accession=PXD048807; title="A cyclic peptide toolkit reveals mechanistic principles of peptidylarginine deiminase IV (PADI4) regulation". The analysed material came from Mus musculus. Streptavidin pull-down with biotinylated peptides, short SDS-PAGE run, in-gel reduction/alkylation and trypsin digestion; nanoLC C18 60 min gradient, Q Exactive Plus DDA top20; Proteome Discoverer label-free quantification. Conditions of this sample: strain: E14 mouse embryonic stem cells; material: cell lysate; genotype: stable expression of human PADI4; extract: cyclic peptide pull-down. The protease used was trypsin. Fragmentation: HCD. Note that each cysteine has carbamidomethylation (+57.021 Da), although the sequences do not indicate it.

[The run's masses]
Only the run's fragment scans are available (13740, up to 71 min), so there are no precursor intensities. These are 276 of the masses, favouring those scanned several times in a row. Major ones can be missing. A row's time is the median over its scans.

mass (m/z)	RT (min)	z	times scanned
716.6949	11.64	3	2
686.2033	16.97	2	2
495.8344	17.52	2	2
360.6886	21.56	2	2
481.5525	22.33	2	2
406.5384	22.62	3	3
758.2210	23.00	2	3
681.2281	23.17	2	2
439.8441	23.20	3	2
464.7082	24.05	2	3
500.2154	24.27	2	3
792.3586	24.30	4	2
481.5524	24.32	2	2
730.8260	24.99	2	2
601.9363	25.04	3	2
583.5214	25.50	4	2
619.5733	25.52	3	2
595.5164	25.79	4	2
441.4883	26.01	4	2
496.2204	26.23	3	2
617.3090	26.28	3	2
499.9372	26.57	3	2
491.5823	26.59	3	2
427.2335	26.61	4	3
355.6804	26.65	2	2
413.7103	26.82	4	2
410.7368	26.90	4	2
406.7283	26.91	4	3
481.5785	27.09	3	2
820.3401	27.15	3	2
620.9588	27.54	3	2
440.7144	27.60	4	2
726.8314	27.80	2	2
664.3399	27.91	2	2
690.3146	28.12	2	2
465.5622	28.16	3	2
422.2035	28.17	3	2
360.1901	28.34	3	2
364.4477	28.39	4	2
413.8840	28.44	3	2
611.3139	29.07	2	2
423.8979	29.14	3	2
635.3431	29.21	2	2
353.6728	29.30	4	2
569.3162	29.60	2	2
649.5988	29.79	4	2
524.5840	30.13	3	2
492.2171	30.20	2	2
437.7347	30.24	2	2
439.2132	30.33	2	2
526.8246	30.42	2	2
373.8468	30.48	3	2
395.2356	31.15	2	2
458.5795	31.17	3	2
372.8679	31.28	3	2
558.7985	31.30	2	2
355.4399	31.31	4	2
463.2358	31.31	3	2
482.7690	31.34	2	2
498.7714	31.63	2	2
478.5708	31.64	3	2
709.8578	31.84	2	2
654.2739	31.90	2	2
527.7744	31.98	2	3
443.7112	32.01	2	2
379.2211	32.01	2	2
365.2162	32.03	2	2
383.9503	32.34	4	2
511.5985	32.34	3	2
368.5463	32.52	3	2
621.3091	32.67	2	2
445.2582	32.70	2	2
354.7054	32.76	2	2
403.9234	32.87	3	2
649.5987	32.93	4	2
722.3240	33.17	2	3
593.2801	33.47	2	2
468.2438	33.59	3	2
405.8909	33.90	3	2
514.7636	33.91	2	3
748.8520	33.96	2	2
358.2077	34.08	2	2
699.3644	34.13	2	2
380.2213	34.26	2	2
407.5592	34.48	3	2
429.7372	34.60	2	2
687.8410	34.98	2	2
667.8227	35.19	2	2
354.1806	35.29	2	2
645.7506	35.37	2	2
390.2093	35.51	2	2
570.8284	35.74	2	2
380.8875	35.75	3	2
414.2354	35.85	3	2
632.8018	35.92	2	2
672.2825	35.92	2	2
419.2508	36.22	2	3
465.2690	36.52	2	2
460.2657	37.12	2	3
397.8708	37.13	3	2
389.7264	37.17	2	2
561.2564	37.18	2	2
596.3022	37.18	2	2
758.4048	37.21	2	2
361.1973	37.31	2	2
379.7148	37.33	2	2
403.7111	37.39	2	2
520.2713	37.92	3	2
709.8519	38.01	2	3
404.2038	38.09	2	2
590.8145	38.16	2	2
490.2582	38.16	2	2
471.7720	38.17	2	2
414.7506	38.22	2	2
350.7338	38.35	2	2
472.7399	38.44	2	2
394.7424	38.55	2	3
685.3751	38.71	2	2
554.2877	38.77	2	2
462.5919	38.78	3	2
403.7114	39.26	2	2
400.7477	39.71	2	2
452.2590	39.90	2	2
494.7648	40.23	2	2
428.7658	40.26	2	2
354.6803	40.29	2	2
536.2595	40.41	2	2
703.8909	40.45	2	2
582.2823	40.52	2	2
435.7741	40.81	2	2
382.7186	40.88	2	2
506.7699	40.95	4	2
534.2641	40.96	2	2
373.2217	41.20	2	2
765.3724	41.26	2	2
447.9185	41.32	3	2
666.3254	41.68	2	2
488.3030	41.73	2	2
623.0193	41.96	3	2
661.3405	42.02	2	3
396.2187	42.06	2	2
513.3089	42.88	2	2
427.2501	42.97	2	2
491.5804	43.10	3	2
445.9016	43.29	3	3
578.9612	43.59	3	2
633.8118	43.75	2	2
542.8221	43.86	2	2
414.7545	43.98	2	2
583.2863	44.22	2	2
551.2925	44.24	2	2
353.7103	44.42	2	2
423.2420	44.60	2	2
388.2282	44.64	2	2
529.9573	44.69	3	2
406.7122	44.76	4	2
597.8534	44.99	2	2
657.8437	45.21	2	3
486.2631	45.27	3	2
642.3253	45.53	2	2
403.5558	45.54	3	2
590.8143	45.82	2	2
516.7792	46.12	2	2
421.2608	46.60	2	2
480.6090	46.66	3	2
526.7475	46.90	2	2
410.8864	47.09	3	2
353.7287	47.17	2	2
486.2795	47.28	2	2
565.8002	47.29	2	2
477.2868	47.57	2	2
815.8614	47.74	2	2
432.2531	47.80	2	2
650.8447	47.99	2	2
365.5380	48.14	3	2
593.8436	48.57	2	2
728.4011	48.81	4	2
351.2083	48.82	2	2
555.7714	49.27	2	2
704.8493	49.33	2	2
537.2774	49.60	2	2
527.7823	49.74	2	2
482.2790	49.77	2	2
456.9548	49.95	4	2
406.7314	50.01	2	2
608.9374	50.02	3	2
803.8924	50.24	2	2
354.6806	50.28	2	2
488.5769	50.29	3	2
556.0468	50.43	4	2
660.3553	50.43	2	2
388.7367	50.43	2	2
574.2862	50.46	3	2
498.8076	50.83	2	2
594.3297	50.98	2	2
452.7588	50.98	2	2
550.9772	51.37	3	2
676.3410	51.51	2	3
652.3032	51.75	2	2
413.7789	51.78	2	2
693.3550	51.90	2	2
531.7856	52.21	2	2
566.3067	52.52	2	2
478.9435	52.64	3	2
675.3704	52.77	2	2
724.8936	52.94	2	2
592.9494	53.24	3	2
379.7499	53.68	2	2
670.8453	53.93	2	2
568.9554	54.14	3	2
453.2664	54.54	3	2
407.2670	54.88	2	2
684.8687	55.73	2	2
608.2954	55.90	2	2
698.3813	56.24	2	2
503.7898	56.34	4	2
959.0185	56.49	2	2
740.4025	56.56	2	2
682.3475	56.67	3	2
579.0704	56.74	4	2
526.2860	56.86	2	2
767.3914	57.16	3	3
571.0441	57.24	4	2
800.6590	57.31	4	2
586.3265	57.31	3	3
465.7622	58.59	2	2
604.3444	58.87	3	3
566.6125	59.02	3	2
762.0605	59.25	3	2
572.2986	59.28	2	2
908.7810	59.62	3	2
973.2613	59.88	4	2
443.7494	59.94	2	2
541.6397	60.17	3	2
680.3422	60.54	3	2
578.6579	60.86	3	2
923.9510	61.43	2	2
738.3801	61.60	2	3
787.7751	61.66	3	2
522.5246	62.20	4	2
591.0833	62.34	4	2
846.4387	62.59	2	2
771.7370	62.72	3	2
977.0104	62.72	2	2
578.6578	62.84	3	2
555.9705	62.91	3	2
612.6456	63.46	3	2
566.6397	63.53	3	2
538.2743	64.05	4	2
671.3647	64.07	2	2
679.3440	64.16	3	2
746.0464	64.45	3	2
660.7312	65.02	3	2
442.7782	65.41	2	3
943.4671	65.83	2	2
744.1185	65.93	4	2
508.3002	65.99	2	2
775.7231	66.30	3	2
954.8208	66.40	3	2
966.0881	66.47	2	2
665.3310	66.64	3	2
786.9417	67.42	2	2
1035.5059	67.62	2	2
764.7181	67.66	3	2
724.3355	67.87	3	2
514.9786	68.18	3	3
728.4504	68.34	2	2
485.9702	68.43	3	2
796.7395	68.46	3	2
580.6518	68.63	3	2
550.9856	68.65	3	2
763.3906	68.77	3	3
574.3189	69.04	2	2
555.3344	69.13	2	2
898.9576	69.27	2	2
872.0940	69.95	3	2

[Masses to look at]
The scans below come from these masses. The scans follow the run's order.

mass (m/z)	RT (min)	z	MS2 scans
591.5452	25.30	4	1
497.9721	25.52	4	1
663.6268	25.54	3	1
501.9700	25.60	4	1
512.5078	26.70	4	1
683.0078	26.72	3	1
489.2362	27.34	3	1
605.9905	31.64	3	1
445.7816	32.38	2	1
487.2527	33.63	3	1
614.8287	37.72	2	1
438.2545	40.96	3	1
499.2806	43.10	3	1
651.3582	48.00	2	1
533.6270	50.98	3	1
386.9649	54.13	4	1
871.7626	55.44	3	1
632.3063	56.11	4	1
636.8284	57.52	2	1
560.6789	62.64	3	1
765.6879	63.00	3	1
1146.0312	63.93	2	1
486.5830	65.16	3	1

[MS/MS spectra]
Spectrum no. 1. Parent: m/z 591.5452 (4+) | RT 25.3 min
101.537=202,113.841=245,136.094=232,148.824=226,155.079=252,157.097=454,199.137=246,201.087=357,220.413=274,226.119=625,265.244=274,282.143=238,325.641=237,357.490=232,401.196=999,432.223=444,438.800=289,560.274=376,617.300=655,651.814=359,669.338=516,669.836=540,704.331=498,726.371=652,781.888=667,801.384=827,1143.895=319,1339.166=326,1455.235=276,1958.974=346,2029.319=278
Top candidate: EAVGEKKEPQPSGPQPSGGAGGGGGK, 90%
Peaks accounted for:
m/z 401.196: y11++
m/z 801.384: y11
m/z 781.888: b15++
m/z 617.300: y9
m/z 226.119: PQ internal
m/z 669.836: b13++ M+1
m/z 669.338: b13++
m/z 704.331: y10
m/z 157.097: VG internal
m/z 432.223: y6
m/z 560.274: y8
m/z 201.087: b2
m/z 155.079: GP internal
m/z 282.143: b3-H2O

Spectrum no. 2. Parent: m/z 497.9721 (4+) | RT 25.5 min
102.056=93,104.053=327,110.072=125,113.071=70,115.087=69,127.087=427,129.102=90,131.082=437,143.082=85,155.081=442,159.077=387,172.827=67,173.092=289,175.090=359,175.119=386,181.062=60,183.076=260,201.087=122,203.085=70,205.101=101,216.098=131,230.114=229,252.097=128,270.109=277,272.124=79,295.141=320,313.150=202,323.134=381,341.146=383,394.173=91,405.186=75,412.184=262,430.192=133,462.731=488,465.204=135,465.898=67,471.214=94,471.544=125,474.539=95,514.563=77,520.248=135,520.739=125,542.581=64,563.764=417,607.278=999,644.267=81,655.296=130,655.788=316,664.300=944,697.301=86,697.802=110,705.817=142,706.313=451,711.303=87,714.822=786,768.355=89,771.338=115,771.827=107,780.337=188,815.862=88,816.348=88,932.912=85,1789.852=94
Top candidate: EASAAMTNSSDRPCQAHR, 99%
Peaks accounted for:
m/z 607.278: y10++
m/z 664.300: y11++
m/z 714.822: y12++
m/z 462.731: y7++
m/z 706.313: y12-NH3++
m/z 131.082: AS-CO internal
m/z 563.764: y9++
m/z 159.077: AS internal
m/z 175.119: y1
m/z 341.146: b4-H2O
m/z 175.090: AM-CO internal
m/z 104.053: immonium M
m/z 655.788: y11-NH3++
m/z 173.092: a2
m/z 270.109: b3-H2O
m/z 412.184: b5-H2O
m/z 183.076: b2-H2O
m/z 230.114: ASA internal
m/z 780.337: y13++
m/z 705.817: y12-H2O++
m/z 520.248: y8++
m/z 430.192: b5
m/z 216.098: TN internal
m/z 655.296: y11-H2O++
m/z 110.072: immonium H
m/z 201.087: b2
m/z 771.338: y13-H2O++
m/z 771.827: y13-NH3++
m/z 102.056: a1
m/z 768.355: y6
m/z 815.862: y14++
m/z 143.082: AA internal
m/z 644.267: b7-H2O
m/z 405.186: y10+++
m/z 203.085: AM internal
m/z 115.087: AA-CO internal

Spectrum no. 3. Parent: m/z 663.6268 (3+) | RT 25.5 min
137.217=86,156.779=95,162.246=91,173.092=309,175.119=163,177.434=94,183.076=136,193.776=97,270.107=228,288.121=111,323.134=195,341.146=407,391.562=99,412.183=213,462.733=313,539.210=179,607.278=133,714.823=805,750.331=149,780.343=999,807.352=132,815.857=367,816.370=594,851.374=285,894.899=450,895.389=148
The same neutral mass as scan 2, in a different charge state and at about the same time. The peaks in common include scan 2's y1, y7++, y10++, y12++, y13++ and y14++.
Top candidate: EASAAMTNSSDRPCQAHR, 90%
Peaks accounted for:
m/z 780.343: y13++
m/z 714.823: y12++
m/z 894.899: y16++
m/z 341.146: b4-H2O
m/z 815.857: y14++
m/z 462.733: y7++
m/z 173.092: a2
m/z 851.374: y15++
m/z 270.107: b3-H2O
m/z 412.183: b5-H2O
m/z 175.119: y1
m/z 183.076: b2-H2O
m/z 607.278: y10++
m/z 807.352: y14-NH3++
m/z 288.121: b3

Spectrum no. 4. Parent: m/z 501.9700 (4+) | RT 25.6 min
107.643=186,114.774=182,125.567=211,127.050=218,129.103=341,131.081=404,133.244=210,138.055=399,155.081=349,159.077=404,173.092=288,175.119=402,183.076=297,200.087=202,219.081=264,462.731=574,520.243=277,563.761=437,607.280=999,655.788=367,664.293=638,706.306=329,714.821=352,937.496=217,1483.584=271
Compared with scan 2, the neutral mass is about 15.99 Da heavier. Recurring here: scan 2's y1, y7++, y8++, y9++, y10++, y11++ and y12++.
Top candidate: EASAAM(ox)TNSSDRPCQAHR, 90%
Peaks accounted for:
m/z 607.280: y10++
m/z 664.293: y11++
m/z 462.731: y7++
m/z 563.761: y9++
m/z 159.077: AS internal
m/z 131.081: AS-CO internal
m/z 175.119: y1
m/z 655.788: y11-NH3++
m/z 714.821: y12++
m/z 706.306: y12-NH3++
m/z 183.076: b2-H2O
m/z 173.092: a2
m/z 520.243: y8++
m/z 219.081: AM(ox) internal

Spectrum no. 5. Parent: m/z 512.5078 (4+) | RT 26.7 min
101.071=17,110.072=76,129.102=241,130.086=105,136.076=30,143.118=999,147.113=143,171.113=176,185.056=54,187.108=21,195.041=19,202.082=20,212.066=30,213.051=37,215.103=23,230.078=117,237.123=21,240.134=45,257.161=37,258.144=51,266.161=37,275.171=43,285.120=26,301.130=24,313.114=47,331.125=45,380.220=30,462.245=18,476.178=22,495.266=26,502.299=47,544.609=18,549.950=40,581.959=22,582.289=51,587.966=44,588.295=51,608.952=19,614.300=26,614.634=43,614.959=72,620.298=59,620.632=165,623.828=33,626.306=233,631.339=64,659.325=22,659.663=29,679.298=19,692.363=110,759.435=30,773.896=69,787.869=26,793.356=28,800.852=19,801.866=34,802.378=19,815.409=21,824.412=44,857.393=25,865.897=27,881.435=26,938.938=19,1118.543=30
Top candidate: AVDNTYHKETEKENLQK, 99%
Peaks accounted for:
m/z 143.118: a2
m/z 129.102: y1-H2O
m/z 626.306: y15+++
m/z 171.113: b2
m/z 147.113: y1
m/z 230.078: DN internal
m/z 692.363: y11++
m/z 130.086: y1-NH3
m/z 110.072: immonium H
m/z 773.896: y12++
m/z 631.339: y5
m/z 588.295: y14+++ M+1
m/z 258.144: a3
m/z 313.114: DNT-H2O internal
m/z 502.299: y4
m/z 331.125: DNT internal
m/z 824.412: y13++
m/z 587.966: y14+++
m/z 275.171: y2
m/z 549.950: y13+++
m/z 257.161: y2-H2O
m/z 266.161: HK internal
m/z 623.828: y10++
m/z 759.435: y6
m/z 136.076: immonium Y
m/z 380.220: y6++
m/z 659.663: y16+++ M+1
m/z 495.266: y8++
m/z 881.435: y14++
m/z 301.130: YH internal
m/z 215.103: VD internal
m/z 659.325: y16+++
m/z 815.409: y13-H2O++
m/z 187.108: VD-CO internal
m/z 202.082: DN-CO internal
m/z 101.071: immonium Q

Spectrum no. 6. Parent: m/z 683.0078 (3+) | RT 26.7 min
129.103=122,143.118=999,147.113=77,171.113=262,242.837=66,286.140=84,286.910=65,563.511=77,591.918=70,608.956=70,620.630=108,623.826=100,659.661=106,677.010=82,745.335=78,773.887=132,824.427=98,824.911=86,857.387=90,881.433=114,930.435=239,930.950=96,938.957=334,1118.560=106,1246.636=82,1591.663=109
Same neutral mass as scan 5, at another charge and at about the same time. The peaks in common include scan 5's b2, y1, y10++, y12++, y13++ and y14++.
Top candidate: AVDNTYHKETEKENLQK, 90%
Peaks accounted for:
m/z 143.118: a2
m/z 938.957: y15++
m/z 171.113: b2
m/z 930.435: y15-NH3++
m/z 773.887: y12++
m/z 129.103: y1-H2O
m/z 881.433: y14++
m/z 1118.560: y9
m/z 623.826: y10++
m/z 824.427: y13++
m/z 286.140: b3
m/z 677.010: prec-H2O+++
m/z 147.113: y1

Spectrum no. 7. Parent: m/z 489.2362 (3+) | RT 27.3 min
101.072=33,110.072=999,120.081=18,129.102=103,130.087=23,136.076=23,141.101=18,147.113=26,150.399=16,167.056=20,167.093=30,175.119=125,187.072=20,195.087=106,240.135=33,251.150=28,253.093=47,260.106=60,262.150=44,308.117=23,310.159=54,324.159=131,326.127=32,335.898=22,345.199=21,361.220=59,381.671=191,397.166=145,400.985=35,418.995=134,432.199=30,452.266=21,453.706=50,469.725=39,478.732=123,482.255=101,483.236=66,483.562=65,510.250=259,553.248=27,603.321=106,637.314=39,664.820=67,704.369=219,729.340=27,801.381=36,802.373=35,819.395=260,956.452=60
Top candidate: HGMALHDTNQVSR, 99%
Peaks accounted for:
m/z 110.072: immonium H
m/z 819.395: y7
m/z 510.250: b5
m/z 704.369: y6
m/z 381.671: b7++
m/z 397.166: b4
m/z 324.159: b6++
m/z 175.119: y1
m/z 478.732: y8++
m/z 603.321: y5
m/z 195.087: b2
m/z 482.255: a5
m/z 664.820: y12++
m/z 483.236: prec-H2O+++
m/z 483.562: prec-NH3+++
m/z 260.106: GMA internal
m/z 956.452: y8
m/z 361.220: y3
m/z 253.093: HD internal
m/z 262.150: y2
m/z 469.725: y8-H2O++
m/z 801.381: y7-H2O
m/z 802.373: y7-NH3
m/z 101.072: immonium Q
m/z 326.127: b3
m/z 167.093: a2
m/z 432.199: b8++
m/z 251.150: LH internal
m/z 553.248: b10++
m/z 308.117: b3-H2O

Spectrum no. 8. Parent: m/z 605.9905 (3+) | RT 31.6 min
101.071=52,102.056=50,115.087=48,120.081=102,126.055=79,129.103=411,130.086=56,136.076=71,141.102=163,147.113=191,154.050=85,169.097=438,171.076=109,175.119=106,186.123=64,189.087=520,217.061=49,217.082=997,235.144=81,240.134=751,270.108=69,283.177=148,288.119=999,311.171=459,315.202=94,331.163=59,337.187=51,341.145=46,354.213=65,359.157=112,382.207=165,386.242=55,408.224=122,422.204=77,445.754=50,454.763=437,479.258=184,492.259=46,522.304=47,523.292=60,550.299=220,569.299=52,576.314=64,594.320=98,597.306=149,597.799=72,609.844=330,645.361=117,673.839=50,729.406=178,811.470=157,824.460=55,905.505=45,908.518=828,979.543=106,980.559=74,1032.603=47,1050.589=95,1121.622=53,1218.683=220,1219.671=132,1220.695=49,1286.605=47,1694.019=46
Top candidate: SEAAPAAPAAAPPAEKAPAK, 99%
Peaks accounted for:
m/z 288.119: b3
m/z 217.082: b2
m/z 908.518: y9
m/z 240.134: AAP internal
m/z 189.087: a2
m/z 311.171: AAPA internal
m/z 169.097: AP internal
m/z 454.763: y9++
m/z 129.103: y1-H2O
m/z 609.844: y13++
m/z 1218.683: y13
m/z 147.113: y1
m/z 479.258: PAAPAA internal
m/z 729.406: y16++
m/z 141.102: AP-CO internal
m/z 811.470: y8
m/z 408.224: PAAPA internal
m/z 645.361: y14++
m/z 359.157: b4
m/z 979.543: y10
m/z 594.320: PPAEKA internal
m/z 1050.589: y11
m/z 315.202: y3
m/z 270.108: b3-H2O
m/z 331.163: a4
m/z 130.086: y1-NH3
m/z 386.242: y4
m/z 1121.622: y12
m/z 337.187: PAAP internal
m/z 102.056: immonium E
m/z 445.754: y9-H2O++
m/z 341.145: b4-H2O

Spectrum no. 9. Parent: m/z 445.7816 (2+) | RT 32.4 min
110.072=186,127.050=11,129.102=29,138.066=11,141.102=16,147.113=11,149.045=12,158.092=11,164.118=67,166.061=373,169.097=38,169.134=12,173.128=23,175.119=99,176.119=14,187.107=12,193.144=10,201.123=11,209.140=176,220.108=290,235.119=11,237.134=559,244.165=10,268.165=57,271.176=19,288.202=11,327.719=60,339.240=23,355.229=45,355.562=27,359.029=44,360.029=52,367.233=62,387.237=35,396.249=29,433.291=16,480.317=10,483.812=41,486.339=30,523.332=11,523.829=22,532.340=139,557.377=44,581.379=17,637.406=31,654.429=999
Top candidate: VHPAVVIR, 99%
Peaks accounted for:
m/z 654.429: y6
m/z 237.134: b2
m/z 110.072: immonium H
m/z 209.140: a2
m/z 175.119: y1
m/z 367.233: PAVV internal
m/z 327.719: y6++
m/z 268.165: PAV internal
m/z 557.377: y5
m/z 169.097: PA internal
m/z 637.406: y6-NH3
m/z 486.339: y4
m/z 396.249: y7++
m/z 271.176: y2-NH3
m/z 141.102: PA-CO internal
m/z 288.202: y2
m/z 235.119: HP internal
m/z 158.092: y1-NH3
m/z 480.317: PAVVI internal

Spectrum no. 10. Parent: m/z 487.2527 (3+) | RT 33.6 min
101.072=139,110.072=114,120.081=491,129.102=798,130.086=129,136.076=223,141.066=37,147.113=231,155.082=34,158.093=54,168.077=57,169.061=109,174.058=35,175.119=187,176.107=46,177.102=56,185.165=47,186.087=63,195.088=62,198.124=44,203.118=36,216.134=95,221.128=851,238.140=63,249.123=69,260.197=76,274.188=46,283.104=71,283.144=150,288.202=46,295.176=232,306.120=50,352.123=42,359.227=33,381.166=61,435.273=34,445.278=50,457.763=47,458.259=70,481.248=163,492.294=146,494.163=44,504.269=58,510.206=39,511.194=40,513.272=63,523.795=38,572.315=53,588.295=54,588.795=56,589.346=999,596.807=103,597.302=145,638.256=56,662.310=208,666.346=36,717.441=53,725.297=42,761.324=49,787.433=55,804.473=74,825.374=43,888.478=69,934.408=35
Top candidate: QGNNNQSKPGFLR, 99%
Peaks accounted for:
m/z 589.346: y5
m/z 120.081: immonium F
m/z 295.176: y5++
m/z 175.119: y1
m/z 481.248: prec-H2O+++
m/z 492.294: y4
m/z 101.072: a1
m/z 169.061: b2-NH3
m/z 216.134: SK internal
m/z 804.473: y7
m/z 283.104: b3-NH3
m/z 458.259: y8-NH3++
m/z 238.140: y4-NH3++
m/z 186.087: b2
m/z 168.077: b2-H2O
m/z 158.093: a2
m/z 717.441: y6
m/z 572.315: y5-NH3
m/z 457.763: y8-H2O++
m/z 288.202: y2
m/z 198.124: SK-H2O internal
m/z 725.297: b7-H2O
m/z 511.194: b5-NH3
m/z 510.206: b5-H2O
m/z 523.795: y9++
m/z 666.346: y12++
m/z 155.082: PG internal
m/z 435.273: y3
m/z 359.227: y6++

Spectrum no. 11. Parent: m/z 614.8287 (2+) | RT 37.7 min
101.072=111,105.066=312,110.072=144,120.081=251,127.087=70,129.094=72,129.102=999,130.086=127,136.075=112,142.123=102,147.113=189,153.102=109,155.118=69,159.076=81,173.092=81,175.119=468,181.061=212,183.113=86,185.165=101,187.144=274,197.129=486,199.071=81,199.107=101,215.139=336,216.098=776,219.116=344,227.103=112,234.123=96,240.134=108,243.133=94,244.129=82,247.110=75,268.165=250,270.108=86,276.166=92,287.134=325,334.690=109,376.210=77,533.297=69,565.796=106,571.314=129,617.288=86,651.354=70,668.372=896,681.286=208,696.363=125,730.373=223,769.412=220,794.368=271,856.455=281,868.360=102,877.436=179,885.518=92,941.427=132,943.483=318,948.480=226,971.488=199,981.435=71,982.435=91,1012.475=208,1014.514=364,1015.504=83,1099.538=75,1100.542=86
Top candidate: LTASSTPPALDR, 99%
Peaks accounted for:
m/z 668.372: y6
m/z 197.129: b2-H2O
m/z 175.119: y1
m/z 1014.514: y10
m/z 215.139: b2
m/z 943.483: y9
m/z 856.455: y8
m/z 187.144: a2
m/z 268.165: b3-H2O
m/z 769.412: y7
m/z 571.314: y5
m/z 334.690: y6++
m/z 376.210: y7-H2O++
m/z 651.354: y6-NH3

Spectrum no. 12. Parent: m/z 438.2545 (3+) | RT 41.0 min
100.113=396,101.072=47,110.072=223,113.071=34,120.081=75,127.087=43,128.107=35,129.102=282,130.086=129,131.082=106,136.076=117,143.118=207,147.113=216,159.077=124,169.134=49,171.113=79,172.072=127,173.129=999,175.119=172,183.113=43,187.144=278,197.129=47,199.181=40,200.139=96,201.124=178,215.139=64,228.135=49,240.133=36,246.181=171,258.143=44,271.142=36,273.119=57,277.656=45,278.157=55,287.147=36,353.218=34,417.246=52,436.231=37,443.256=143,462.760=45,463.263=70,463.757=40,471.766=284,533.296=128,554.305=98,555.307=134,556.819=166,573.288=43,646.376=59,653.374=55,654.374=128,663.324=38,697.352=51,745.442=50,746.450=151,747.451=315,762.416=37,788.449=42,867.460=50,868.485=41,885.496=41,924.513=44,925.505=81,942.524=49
Top candidate: SLGLGPGEKVEVK, 99%
Peaks accounted for:
m/z 173.129: a2
m/z 471.766: y9++
m/z 129.102: y1-H2O
m/z 147.113: y1
m/z 201.124: b2
m/z 246.181: y2
m/z 556.819: y11++
m/z 443.256: y8++
m/z 130.086: y1-NH3
m/z 925.505: y9-NH3
m/z 228.135: GLG internal
m/z 942.524: y9
m/z 462.760: y9-H2O++
m/z 258.143: b3
m/z 924.513: y9-H2O
m/z 183.113: b2-H2O
m/z 788.449: y7
m/z 868.485: y8-NH3
m/z 885.496: y8
m/z 240.133: b3-H2O
m/z 353.218: b4-H2O

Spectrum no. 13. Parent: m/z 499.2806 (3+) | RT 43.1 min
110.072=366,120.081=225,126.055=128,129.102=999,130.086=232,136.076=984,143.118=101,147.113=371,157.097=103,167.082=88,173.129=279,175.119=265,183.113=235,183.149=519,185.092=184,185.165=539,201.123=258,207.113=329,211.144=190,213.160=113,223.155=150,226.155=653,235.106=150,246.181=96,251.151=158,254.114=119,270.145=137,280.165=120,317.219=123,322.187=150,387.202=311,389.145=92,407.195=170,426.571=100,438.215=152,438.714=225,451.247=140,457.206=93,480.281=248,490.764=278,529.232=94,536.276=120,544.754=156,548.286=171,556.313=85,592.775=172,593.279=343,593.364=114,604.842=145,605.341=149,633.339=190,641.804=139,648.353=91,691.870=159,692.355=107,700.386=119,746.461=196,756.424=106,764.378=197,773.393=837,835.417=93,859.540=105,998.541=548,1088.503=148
Top candidate: ISSPIPKPQPEFR, 99%
Peaks accounted for:
m/z 773.393: y6
m/z 998.541: y8
m/z 387.202: y6++
m/z 173.129: a2
m/z 490.764: y8-H2O++
m/z 175.119: y1
m/z 201.123: b2
m/z 480.281: b5-H2O
m/z 183.113: b2-H2O
m/z 120.081: immonium F
m/z 548.286: y4
m/z 691.870: y12++
m/z 322.187: y2
m/z 605.341: y10++ M+1
m/z 604.842: y10++
m/z 451.247: y7++
m/z 270.145: b3-H2O
m/z 648.353: y11++
m/z 556.313: y9++

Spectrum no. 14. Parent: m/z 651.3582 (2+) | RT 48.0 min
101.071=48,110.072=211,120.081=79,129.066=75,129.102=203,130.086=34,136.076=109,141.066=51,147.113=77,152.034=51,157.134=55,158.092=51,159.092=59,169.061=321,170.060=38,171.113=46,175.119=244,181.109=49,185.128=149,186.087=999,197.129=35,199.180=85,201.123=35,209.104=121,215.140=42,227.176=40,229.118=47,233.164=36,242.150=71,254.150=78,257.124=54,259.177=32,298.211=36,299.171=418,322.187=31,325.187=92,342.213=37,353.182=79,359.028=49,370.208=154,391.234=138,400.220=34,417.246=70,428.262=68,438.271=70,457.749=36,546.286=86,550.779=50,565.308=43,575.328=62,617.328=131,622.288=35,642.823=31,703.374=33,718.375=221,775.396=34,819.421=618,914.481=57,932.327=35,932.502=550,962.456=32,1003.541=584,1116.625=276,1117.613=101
Top candidate: GQLALTTAELER, 99%
Peaks accounted for:
m/z 186.087: b2
m/z 819.421: y7
m/z 1003.541: y9
m/z 932.502: y8
m/z 299.171: b3
m/z 169.061: b2-NH3
m/z 1116.625: y10
m/z 175.119: y1
m/z 718.375: y6
m/z 370.208: b4
m/z 185.128: LA internal
m/z 617.328: y5
m/z 546.286: y4
m/z 353.182: b4-NH3
m/z 242.150: QL internal
m/z 417.246: y3
m/z 157.134: LA-CO internal
m/z 158.092: a2
m/z 101.071: immonium Q
m/z 215.140: LT internal
m/z 342.213: a4
m/z 298.211: LAL internal
m/z 457.749: y8-H2O++
m/z 197.129: LT-H2O internal
m/z 400.220: y3-NH3

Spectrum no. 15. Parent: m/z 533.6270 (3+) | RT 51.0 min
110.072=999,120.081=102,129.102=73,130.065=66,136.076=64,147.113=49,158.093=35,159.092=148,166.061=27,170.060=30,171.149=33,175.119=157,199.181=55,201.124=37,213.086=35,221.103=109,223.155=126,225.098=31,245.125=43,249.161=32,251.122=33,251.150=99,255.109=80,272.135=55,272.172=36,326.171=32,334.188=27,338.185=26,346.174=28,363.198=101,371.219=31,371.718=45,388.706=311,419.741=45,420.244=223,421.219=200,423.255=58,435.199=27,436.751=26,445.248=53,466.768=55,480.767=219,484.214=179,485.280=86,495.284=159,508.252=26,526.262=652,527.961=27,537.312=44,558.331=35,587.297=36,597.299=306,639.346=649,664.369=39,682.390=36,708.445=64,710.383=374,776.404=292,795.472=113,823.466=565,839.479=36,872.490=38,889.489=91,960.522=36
Top candidate: DRPDLILHIYTSR, 99%
Peaks accounted for:
m/z 110.072: immonium H
m/z 526.262: y4
m/z 639.346: y5
m/z 823.466: b7
m/z 710.383: b6
m/z 388.706: y6++
m/z 597.299: b5
m/z 776.404: y6
m/z 480.767: b8++
m/z 484.214: b4
m/z 495.284: y12+++
m/z 175.119: y1
m/z 223.155: LH-CO internal
m/z 795.472: a7
m/z 363.198: y3
m/z 251.150: LH internal
m/z 889.489: y7
m/z 255.109: b2-NH3
m/z 136.076: immonium Y
m/z 272.135: b2
m/z 445.248: y7++
m/z 537.312: b9++
m/z 245.125: y2-NH3
m/z 664.369: y11++
m/z 960.522: b8
m/z 682.390: a6
m/z 213.086: PD internal
m/z 158.093: y1-NH3
m/z 558.331: y9++
m/z 326.171: PDL internal
m/z 346.174: y3-NH3
m/z 508.252: y4-H2O

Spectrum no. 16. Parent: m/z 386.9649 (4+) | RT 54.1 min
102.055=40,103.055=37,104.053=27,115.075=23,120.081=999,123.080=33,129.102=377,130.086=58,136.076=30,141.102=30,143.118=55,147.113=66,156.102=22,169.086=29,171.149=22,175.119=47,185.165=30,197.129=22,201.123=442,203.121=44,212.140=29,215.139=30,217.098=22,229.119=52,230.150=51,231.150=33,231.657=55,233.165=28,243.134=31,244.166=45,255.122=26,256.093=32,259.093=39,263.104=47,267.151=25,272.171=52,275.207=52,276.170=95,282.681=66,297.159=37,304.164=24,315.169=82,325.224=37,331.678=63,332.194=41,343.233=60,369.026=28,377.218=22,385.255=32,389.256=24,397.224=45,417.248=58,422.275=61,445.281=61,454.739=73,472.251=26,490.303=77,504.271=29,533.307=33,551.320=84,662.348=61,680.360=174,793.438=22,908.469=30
Top candidate: TKIFFDIEEFKK, 99%
Peaks accounted for:
m/z 120.081: immonium F
m/z 201.123: DI-CO internal
m/z 129.102: y1-H2O
m/z 680.360: y5
m/z 276.170: FK internal
m/z 551.320: y4
m/z 490.303: b4
m/z 454.739: y7++
m/z 147.113: y1
m/z 331.678: y5-H2O++
m/z 662.348: y5-H2O
m/z 422.275: y3
m/z 343.233: b3
m/z 130.086: y1-NH3
m/z 229.119: DI internal
m/z 275.207: y2
m/z 230.150: b2
m/z 263.104: FD internal
m/z 397.224: y6++
m/z 102.055: immonium E
m/z 259.093: EE internal
m/z 325.224: b3-H2O
m/z 533.307: y4-H2O
m/z 243.134: IE internal
m/z 215.139: IE-CO internal
m/z 908.469: y7
m/z 212.140: b2-H2O
m/z 389.256: KIF internal
m/z 793.438: y6

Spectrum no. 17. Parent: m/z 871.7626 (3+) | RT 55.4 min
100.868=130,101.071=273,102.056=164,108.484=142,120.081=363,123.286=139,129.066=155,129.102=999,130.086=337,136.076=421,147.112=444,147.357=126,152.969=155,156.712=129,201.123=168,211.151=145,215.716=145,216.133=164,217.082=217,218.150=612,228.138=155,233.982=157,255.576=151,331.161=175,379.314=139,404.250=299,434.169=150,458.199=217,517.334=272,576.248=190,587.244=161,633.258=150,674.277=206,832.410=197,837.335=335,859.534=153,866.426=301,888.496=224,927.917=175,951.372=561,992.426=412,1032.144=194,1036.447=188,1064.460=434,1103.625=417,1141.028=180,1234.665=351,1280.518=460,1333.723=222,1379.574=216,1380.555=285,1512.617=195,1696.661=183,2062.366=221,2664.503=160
Top candidate: GREDESYNISEVMSKEEILSVAK, 99%
Peaks accounted for:
m/z 129.102: y1-H2O
m/z 218.150: y2
m/z 951.372: b8
m/z 1280.518: b11
m/z 147.112: y1
m/z 1064.460: b9
m/z 136.076: immonium Y
m/z 1103.625: y10
m/z 992.426: b17++
m/z 1234.665: y11
m/z 130.086: y1-NH3
m/z 837.335: b7
m/z 404.250: y4
m/z 517.334: y5
m/z 888.496: y8
m/z 1333.723: y12
m/z 217.082: ES internal
m/z 458.199: b4
m/z 674.277: b6
m/z 576.248: b10++
m/z 927.917: b16++
m/z 201.123: y2-NH3
m/z 102.056: immonium E
m/z 216.133: SK internal
m/z 587.244: b5

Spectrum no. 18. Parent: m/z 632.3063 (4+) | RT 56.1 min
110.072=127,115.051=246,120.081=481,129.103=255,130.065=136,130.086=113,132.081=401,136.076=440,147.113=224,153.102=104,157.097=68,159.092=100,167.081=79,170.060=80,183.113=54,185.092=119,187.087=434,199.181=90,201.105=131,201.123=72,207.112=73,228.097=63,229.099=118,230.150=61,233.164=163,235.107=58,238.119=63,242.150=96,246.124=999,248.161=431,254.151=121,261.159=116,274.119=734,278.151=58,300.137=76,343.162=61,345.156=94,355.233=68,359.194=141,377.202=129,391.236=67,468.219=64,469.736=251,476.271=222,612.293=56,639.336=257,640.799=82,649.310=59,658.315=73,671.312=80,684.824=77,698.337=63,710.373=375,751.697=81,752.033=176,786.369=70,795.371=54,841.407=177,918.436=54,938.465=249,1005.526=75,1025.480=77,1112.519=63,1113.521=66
Top candidate: SWASLFHDSKPSASSPMAYVETK, 99%
Peaks accounted for:
m/z 246.124: a2
m/z 274.119: b2
m/z 120.081: immonium F
m/z 136.076: immonium Y
m/z 248.161: y2
m/z 710.373: y6
m/z 639.336: y5
m/z 129.103: y1-H2O
m/z 469.736: y8++
m/z 938.465: y8
m/z 147.113: y1
m/z 476.271: y4
m/z 841.407: y7
m/z 752.033: y21+++ M+1
m/z 233.164: LF-CO internal
m/z 359.194: y3-H2O
m/z 201.105: PM-CO internal
m/z 377.202: y3
m/z 110.072: immonium H
m/z 185.092: PS internal
m/z 229.099: PM internal
m/z 261.159: LF internal
m/z 130.086: y1-NH3
m/z 159.092: immonium W
m/z 345.156: b3
m/z 751.697: y21+++
m/z 167.081: PS-H2O internal
m/z 300.137: PMA internal
m/z 207.112: AY-CO internal
m/z 201.123: SL internal
m/z 157.097: PS-CO internal
m/z 1113.521: y10 M+1
m/z 468.219: HDSK internal
m/z 1112.519: y10
m/z 230.150: y2-H2O
m/z 343.162: PSAS internal
m/z 235.107: AY internal
m/z 612.293: y17+++
m/z 183.113: SL-H2O internal

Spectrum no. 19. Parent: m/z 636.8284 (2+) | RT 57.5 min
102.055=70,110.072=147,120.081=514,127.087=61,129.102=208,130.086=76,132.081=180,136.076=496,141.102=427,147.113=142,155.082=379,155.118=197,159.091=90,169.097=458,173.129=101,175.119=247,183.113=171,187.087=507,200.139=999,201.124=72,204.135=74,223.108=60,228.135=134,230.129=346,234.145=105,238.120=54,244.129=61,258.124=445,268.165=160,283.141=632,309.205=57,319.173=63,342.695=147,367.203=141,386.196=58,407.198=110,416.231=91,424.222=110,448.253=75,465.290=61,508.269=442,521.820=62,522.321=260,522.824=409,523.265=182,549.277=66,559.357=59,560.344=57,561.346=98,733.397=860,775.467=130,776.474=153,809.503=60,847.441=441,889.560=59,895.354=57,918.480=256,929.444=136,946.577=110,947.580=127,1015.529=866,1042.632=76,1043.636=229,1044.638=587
Top candidate: AWPANPLGFGSR, 99%
Peaks accounted for:
m/z 1015.529: y10
m/z 733.397: y7
m/z 283.141: PAN internal
m/z 120.081: immonium F
m/z 258.124: b2
m/z 508.269: y10++
m/z 847.441: y8
m/z 230.129: a2
m/z 918.480: y9
m/z 175.119: y1
m/z 523.265: y5
m/z 268.165: PLG internal
m/z 367.203: y7++
m/z 424.222: y8++
m/z 159.091: immonium W
m/z 319.173: y3

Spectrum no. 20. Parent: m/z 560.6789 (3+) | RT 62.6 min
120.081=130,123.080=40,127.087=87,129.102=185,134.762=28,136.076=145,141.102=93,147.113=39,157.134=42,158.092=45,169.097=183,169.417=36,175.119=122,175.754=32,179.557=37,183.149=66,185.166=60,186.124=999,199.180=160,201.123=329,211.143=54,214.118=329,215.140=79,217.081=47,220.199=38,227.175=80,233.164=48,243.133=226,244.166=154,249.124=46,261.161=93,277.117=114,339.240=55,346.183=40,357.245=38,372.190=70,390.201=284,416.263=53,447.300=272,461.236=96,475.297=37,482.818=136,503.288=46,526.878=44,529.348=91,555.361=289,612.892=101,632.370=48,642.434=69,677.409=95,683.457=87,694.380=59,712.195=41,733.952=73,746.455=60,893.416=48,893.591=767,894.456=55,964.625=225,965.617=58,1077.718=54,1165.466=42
Top candidate: NVIEFLAPLKPVAIR, 99%
Peaks accounted for:
m/z 186.124: a2
m/z 893.591: y8
m/z 214.118: b2
m/z 555.361: y5
m/z 390.201: IEF internal
m/z 447.300: y8++
m/z 243.133: IE internal
m/z 964.625: y9
m/z 169.097: AP internal
m/z 482.818: y9++
m/z 120.081: immonium F
m/z 175.119: y1
m/z 277.117: EF internal
m/z 612.892: y11++
m/z 461.236: EFLA internal
m/z 677.409: y12++
m/z 261.161: FL internal
m/z 141.102: AP-CO internal
m/z 683.457: y6
m/z 215.140: IE-CO internal
m/z 733.952: y13++
m/z 372.190: IEF-H2O internal
m/z 183.149: PL-CO internal
m/z 339.240: PLK internal
m/z 211.143: PL internal
m/z 1077.718: y10
m/z 233.164: FL-CO internal
m/z 249.124: EF-CO internal
m/z 503.288: IEFL internal
m/z 158.092: y1-NH3

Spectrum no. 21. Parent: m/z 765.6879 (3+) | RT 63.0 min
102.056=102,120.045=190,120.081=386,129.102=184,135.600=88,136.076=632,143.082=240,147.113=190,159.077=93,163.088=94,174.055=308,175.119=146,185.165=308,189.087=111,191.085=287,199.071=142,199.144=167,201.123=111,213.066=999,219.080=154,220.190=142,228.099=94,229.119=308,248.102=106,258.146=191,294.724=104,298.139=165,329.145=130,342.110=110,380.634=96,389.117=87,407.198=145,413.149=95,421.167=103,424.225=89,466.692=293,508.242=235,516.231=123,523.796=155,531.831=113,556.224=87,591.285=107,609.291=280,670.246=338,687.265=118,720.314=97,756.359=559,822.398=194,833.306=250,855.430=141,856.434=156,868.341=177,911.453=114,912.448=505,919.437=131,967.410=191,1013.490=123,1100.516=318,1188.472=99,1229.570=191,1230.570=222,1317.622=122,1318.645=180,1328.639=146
Top candidate: W(kyn)GEAGAEYVVESTGVFTTMEK, 90%
Peaks accounted for:
m/z 136.076: immonium Y
m/z 756.359: y6
m/z 912.448: y8
m/z 120.081: immonium F
m/z 1100.516: y10
m/z 609.291: y5
m/z 508.242: y4
m/z 1230.570: y11 M+1
m/z 967.410: b9
m/z 258.146: y2-H2O
m/z 1229.570: y11
m/z 147.113: y1
m/z 129.102: y1-H2O
m/z 868.341: b8
m/z 1328.639: y12
m/z 407.198: y3
m/z 855.430: y7
m/z 329.145: EAGA internal
m/z 1013.490: y9
m/z 687.265: b7-H2O
m/z 591.285: y5-H2O
m/z 248.102: b2
m/z 102.056: immonium E
m/z 163.088: a1

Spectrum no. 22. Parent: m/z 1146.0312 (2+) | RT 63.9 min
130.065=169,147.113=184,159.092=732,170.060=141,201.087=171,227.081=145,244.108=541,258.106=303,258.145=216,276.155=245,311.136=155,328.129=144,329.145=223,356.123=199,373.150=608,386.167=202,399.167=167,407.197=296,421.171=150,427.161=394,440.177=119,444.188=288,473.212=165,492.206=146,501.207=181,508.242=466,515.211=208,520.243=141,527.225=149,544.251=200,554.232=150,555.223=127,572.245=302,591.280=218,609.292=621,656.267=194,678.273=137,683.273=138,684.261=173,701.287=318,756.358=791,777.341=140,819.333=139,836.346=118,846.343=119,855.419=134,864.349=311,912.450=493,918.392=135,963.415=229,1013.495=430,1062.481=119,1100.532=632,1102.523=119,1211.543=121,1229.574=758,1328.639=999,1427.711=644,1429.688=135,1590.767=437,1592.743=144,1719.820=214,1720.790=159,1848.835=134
Compared with scan 21, the neutral mass is about 3.99 Da lighter. The peaks in common include scan 21's y5, y6, y7, y8, y9, y10, y11 and y12. Shifted by that mass: scan 21's b2 to 244.108, b8 to 864.349, b9 to 963.415.
Top candidate: WGEAGAEYVVESTGVFTTMEK, 99%
Peaks accounted for:
m/z 1328.639: y12
m/z 756.358: y6
m/z 1229.574: y11
m/z 159.092: immonium W
m/z 1427.711: y13
m/z 1100.532: y10
m/z 609.292: y5
m/z 373.150: b3
m/z 244.108: b2
m/z 912.450: y8
m/z 508.242: y4
m/z 1590.767: y14
m/z 1013.495: y9
m/z 701.287: b7
m/z 864.349: b8
m/z 258.106: GEA internal
m/z 572.245: b6
m/z 407.197: y3
m/z 444.188: b4
m/z 276.155: y2
m/z 963.415: b9
m/z 329.145: EAGA internal
m/z 591.280: y5-H2O
m/z 258.145: y2-H2O
m/z 1719.820: y15
m/z 544.251: a6
m/z 147.113: y1
m/z 501.207: b5
m/z 201.087: EA internal
m/z 473.212: a5
m/z 421.171: GAEY internal
m/z 554.232: b6-H2O
m/z 683.273: b7-H2O
m/z 855.419: y7
m/z 1211.543: y11-H2O
m/z 846.343: b8-H2O
m/z 1062.481: b10

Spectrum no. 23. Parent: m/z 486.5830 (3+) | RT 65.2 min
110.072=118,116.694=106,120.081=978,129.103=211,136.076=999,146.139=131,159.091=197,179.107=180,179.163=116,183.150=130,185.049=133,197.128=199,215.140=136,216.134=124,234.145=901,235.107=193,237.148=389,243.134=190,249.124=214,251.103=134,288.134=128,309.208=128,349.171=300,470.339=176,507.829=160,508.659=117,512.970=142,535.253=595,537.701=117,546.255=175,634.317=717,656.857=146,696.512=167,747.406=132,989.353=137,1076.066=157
Top candidate: ELAFSYLVWDSK, 99%
Peaks accounted for:
m/z 136.076: immonium Y
m/z 120.081: immonium F
m/z 234.145: y2
m/z 634.317: y5
m/z 535.253: y4
m/z 349.171: y3
m/z 129.103: y1-H2O
m/z 159.091: immonium W
m/z 235.107: FS internal
m/z 243.134: b2
m/z 215.140: a2
m/z 251.103: SY internal
m/z 747.406: y6
m/z 216.134: y2-H2O

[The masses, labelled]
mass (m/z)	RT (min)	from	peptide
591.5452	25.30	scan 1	EAVGEKKEPQPSGPQPSGGAGGGGGK
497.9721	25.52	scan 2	EASAAMTNSSDRPCQAHR
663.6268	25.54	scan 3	EASAAMTNSSDRPCQAHR
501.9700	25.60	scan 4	EASAAM(ox)TNSSDRPCQAHR
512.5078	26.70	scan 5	AVDNTYHKETEKENLQK
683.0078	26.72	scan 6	AVDNTYHKETEKENLQK
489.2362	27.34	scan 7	HGMALHDTNQVSR
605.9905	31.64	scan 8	SEAAPAAPAAAPPAEKAPAK
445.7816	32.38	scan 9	VHPAVVIR
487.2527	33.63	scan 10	QGNNNQSKPGFLR
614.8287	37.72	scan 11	LTASSTPPALDR
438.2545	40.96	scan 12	SLGLGPGEKVEVK
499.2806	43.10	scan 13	ISSPIPKPQPEFR
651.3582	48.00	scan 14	GQLALTTAELER
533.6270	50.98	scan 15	DRPDLILHIYTSR
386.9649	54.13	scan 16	TKIFFDIEEFKK
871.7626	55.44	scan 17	GREDESYNISEVMSKEEILSVAK
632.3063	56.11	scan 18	SWASLFHDSKPSASSPMAYVETK
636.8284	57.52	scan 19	AWPANPLGFGSR
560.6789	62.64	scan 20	NVIEFLAPLKPVAIR
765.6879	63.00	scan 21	W(kyn)GEAGAEYVVESTGVFTTMEK
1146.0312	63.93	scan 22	WGEAGAEYVVESTGVFTTMEK
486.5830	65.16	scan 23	ELAFSYLVWDSK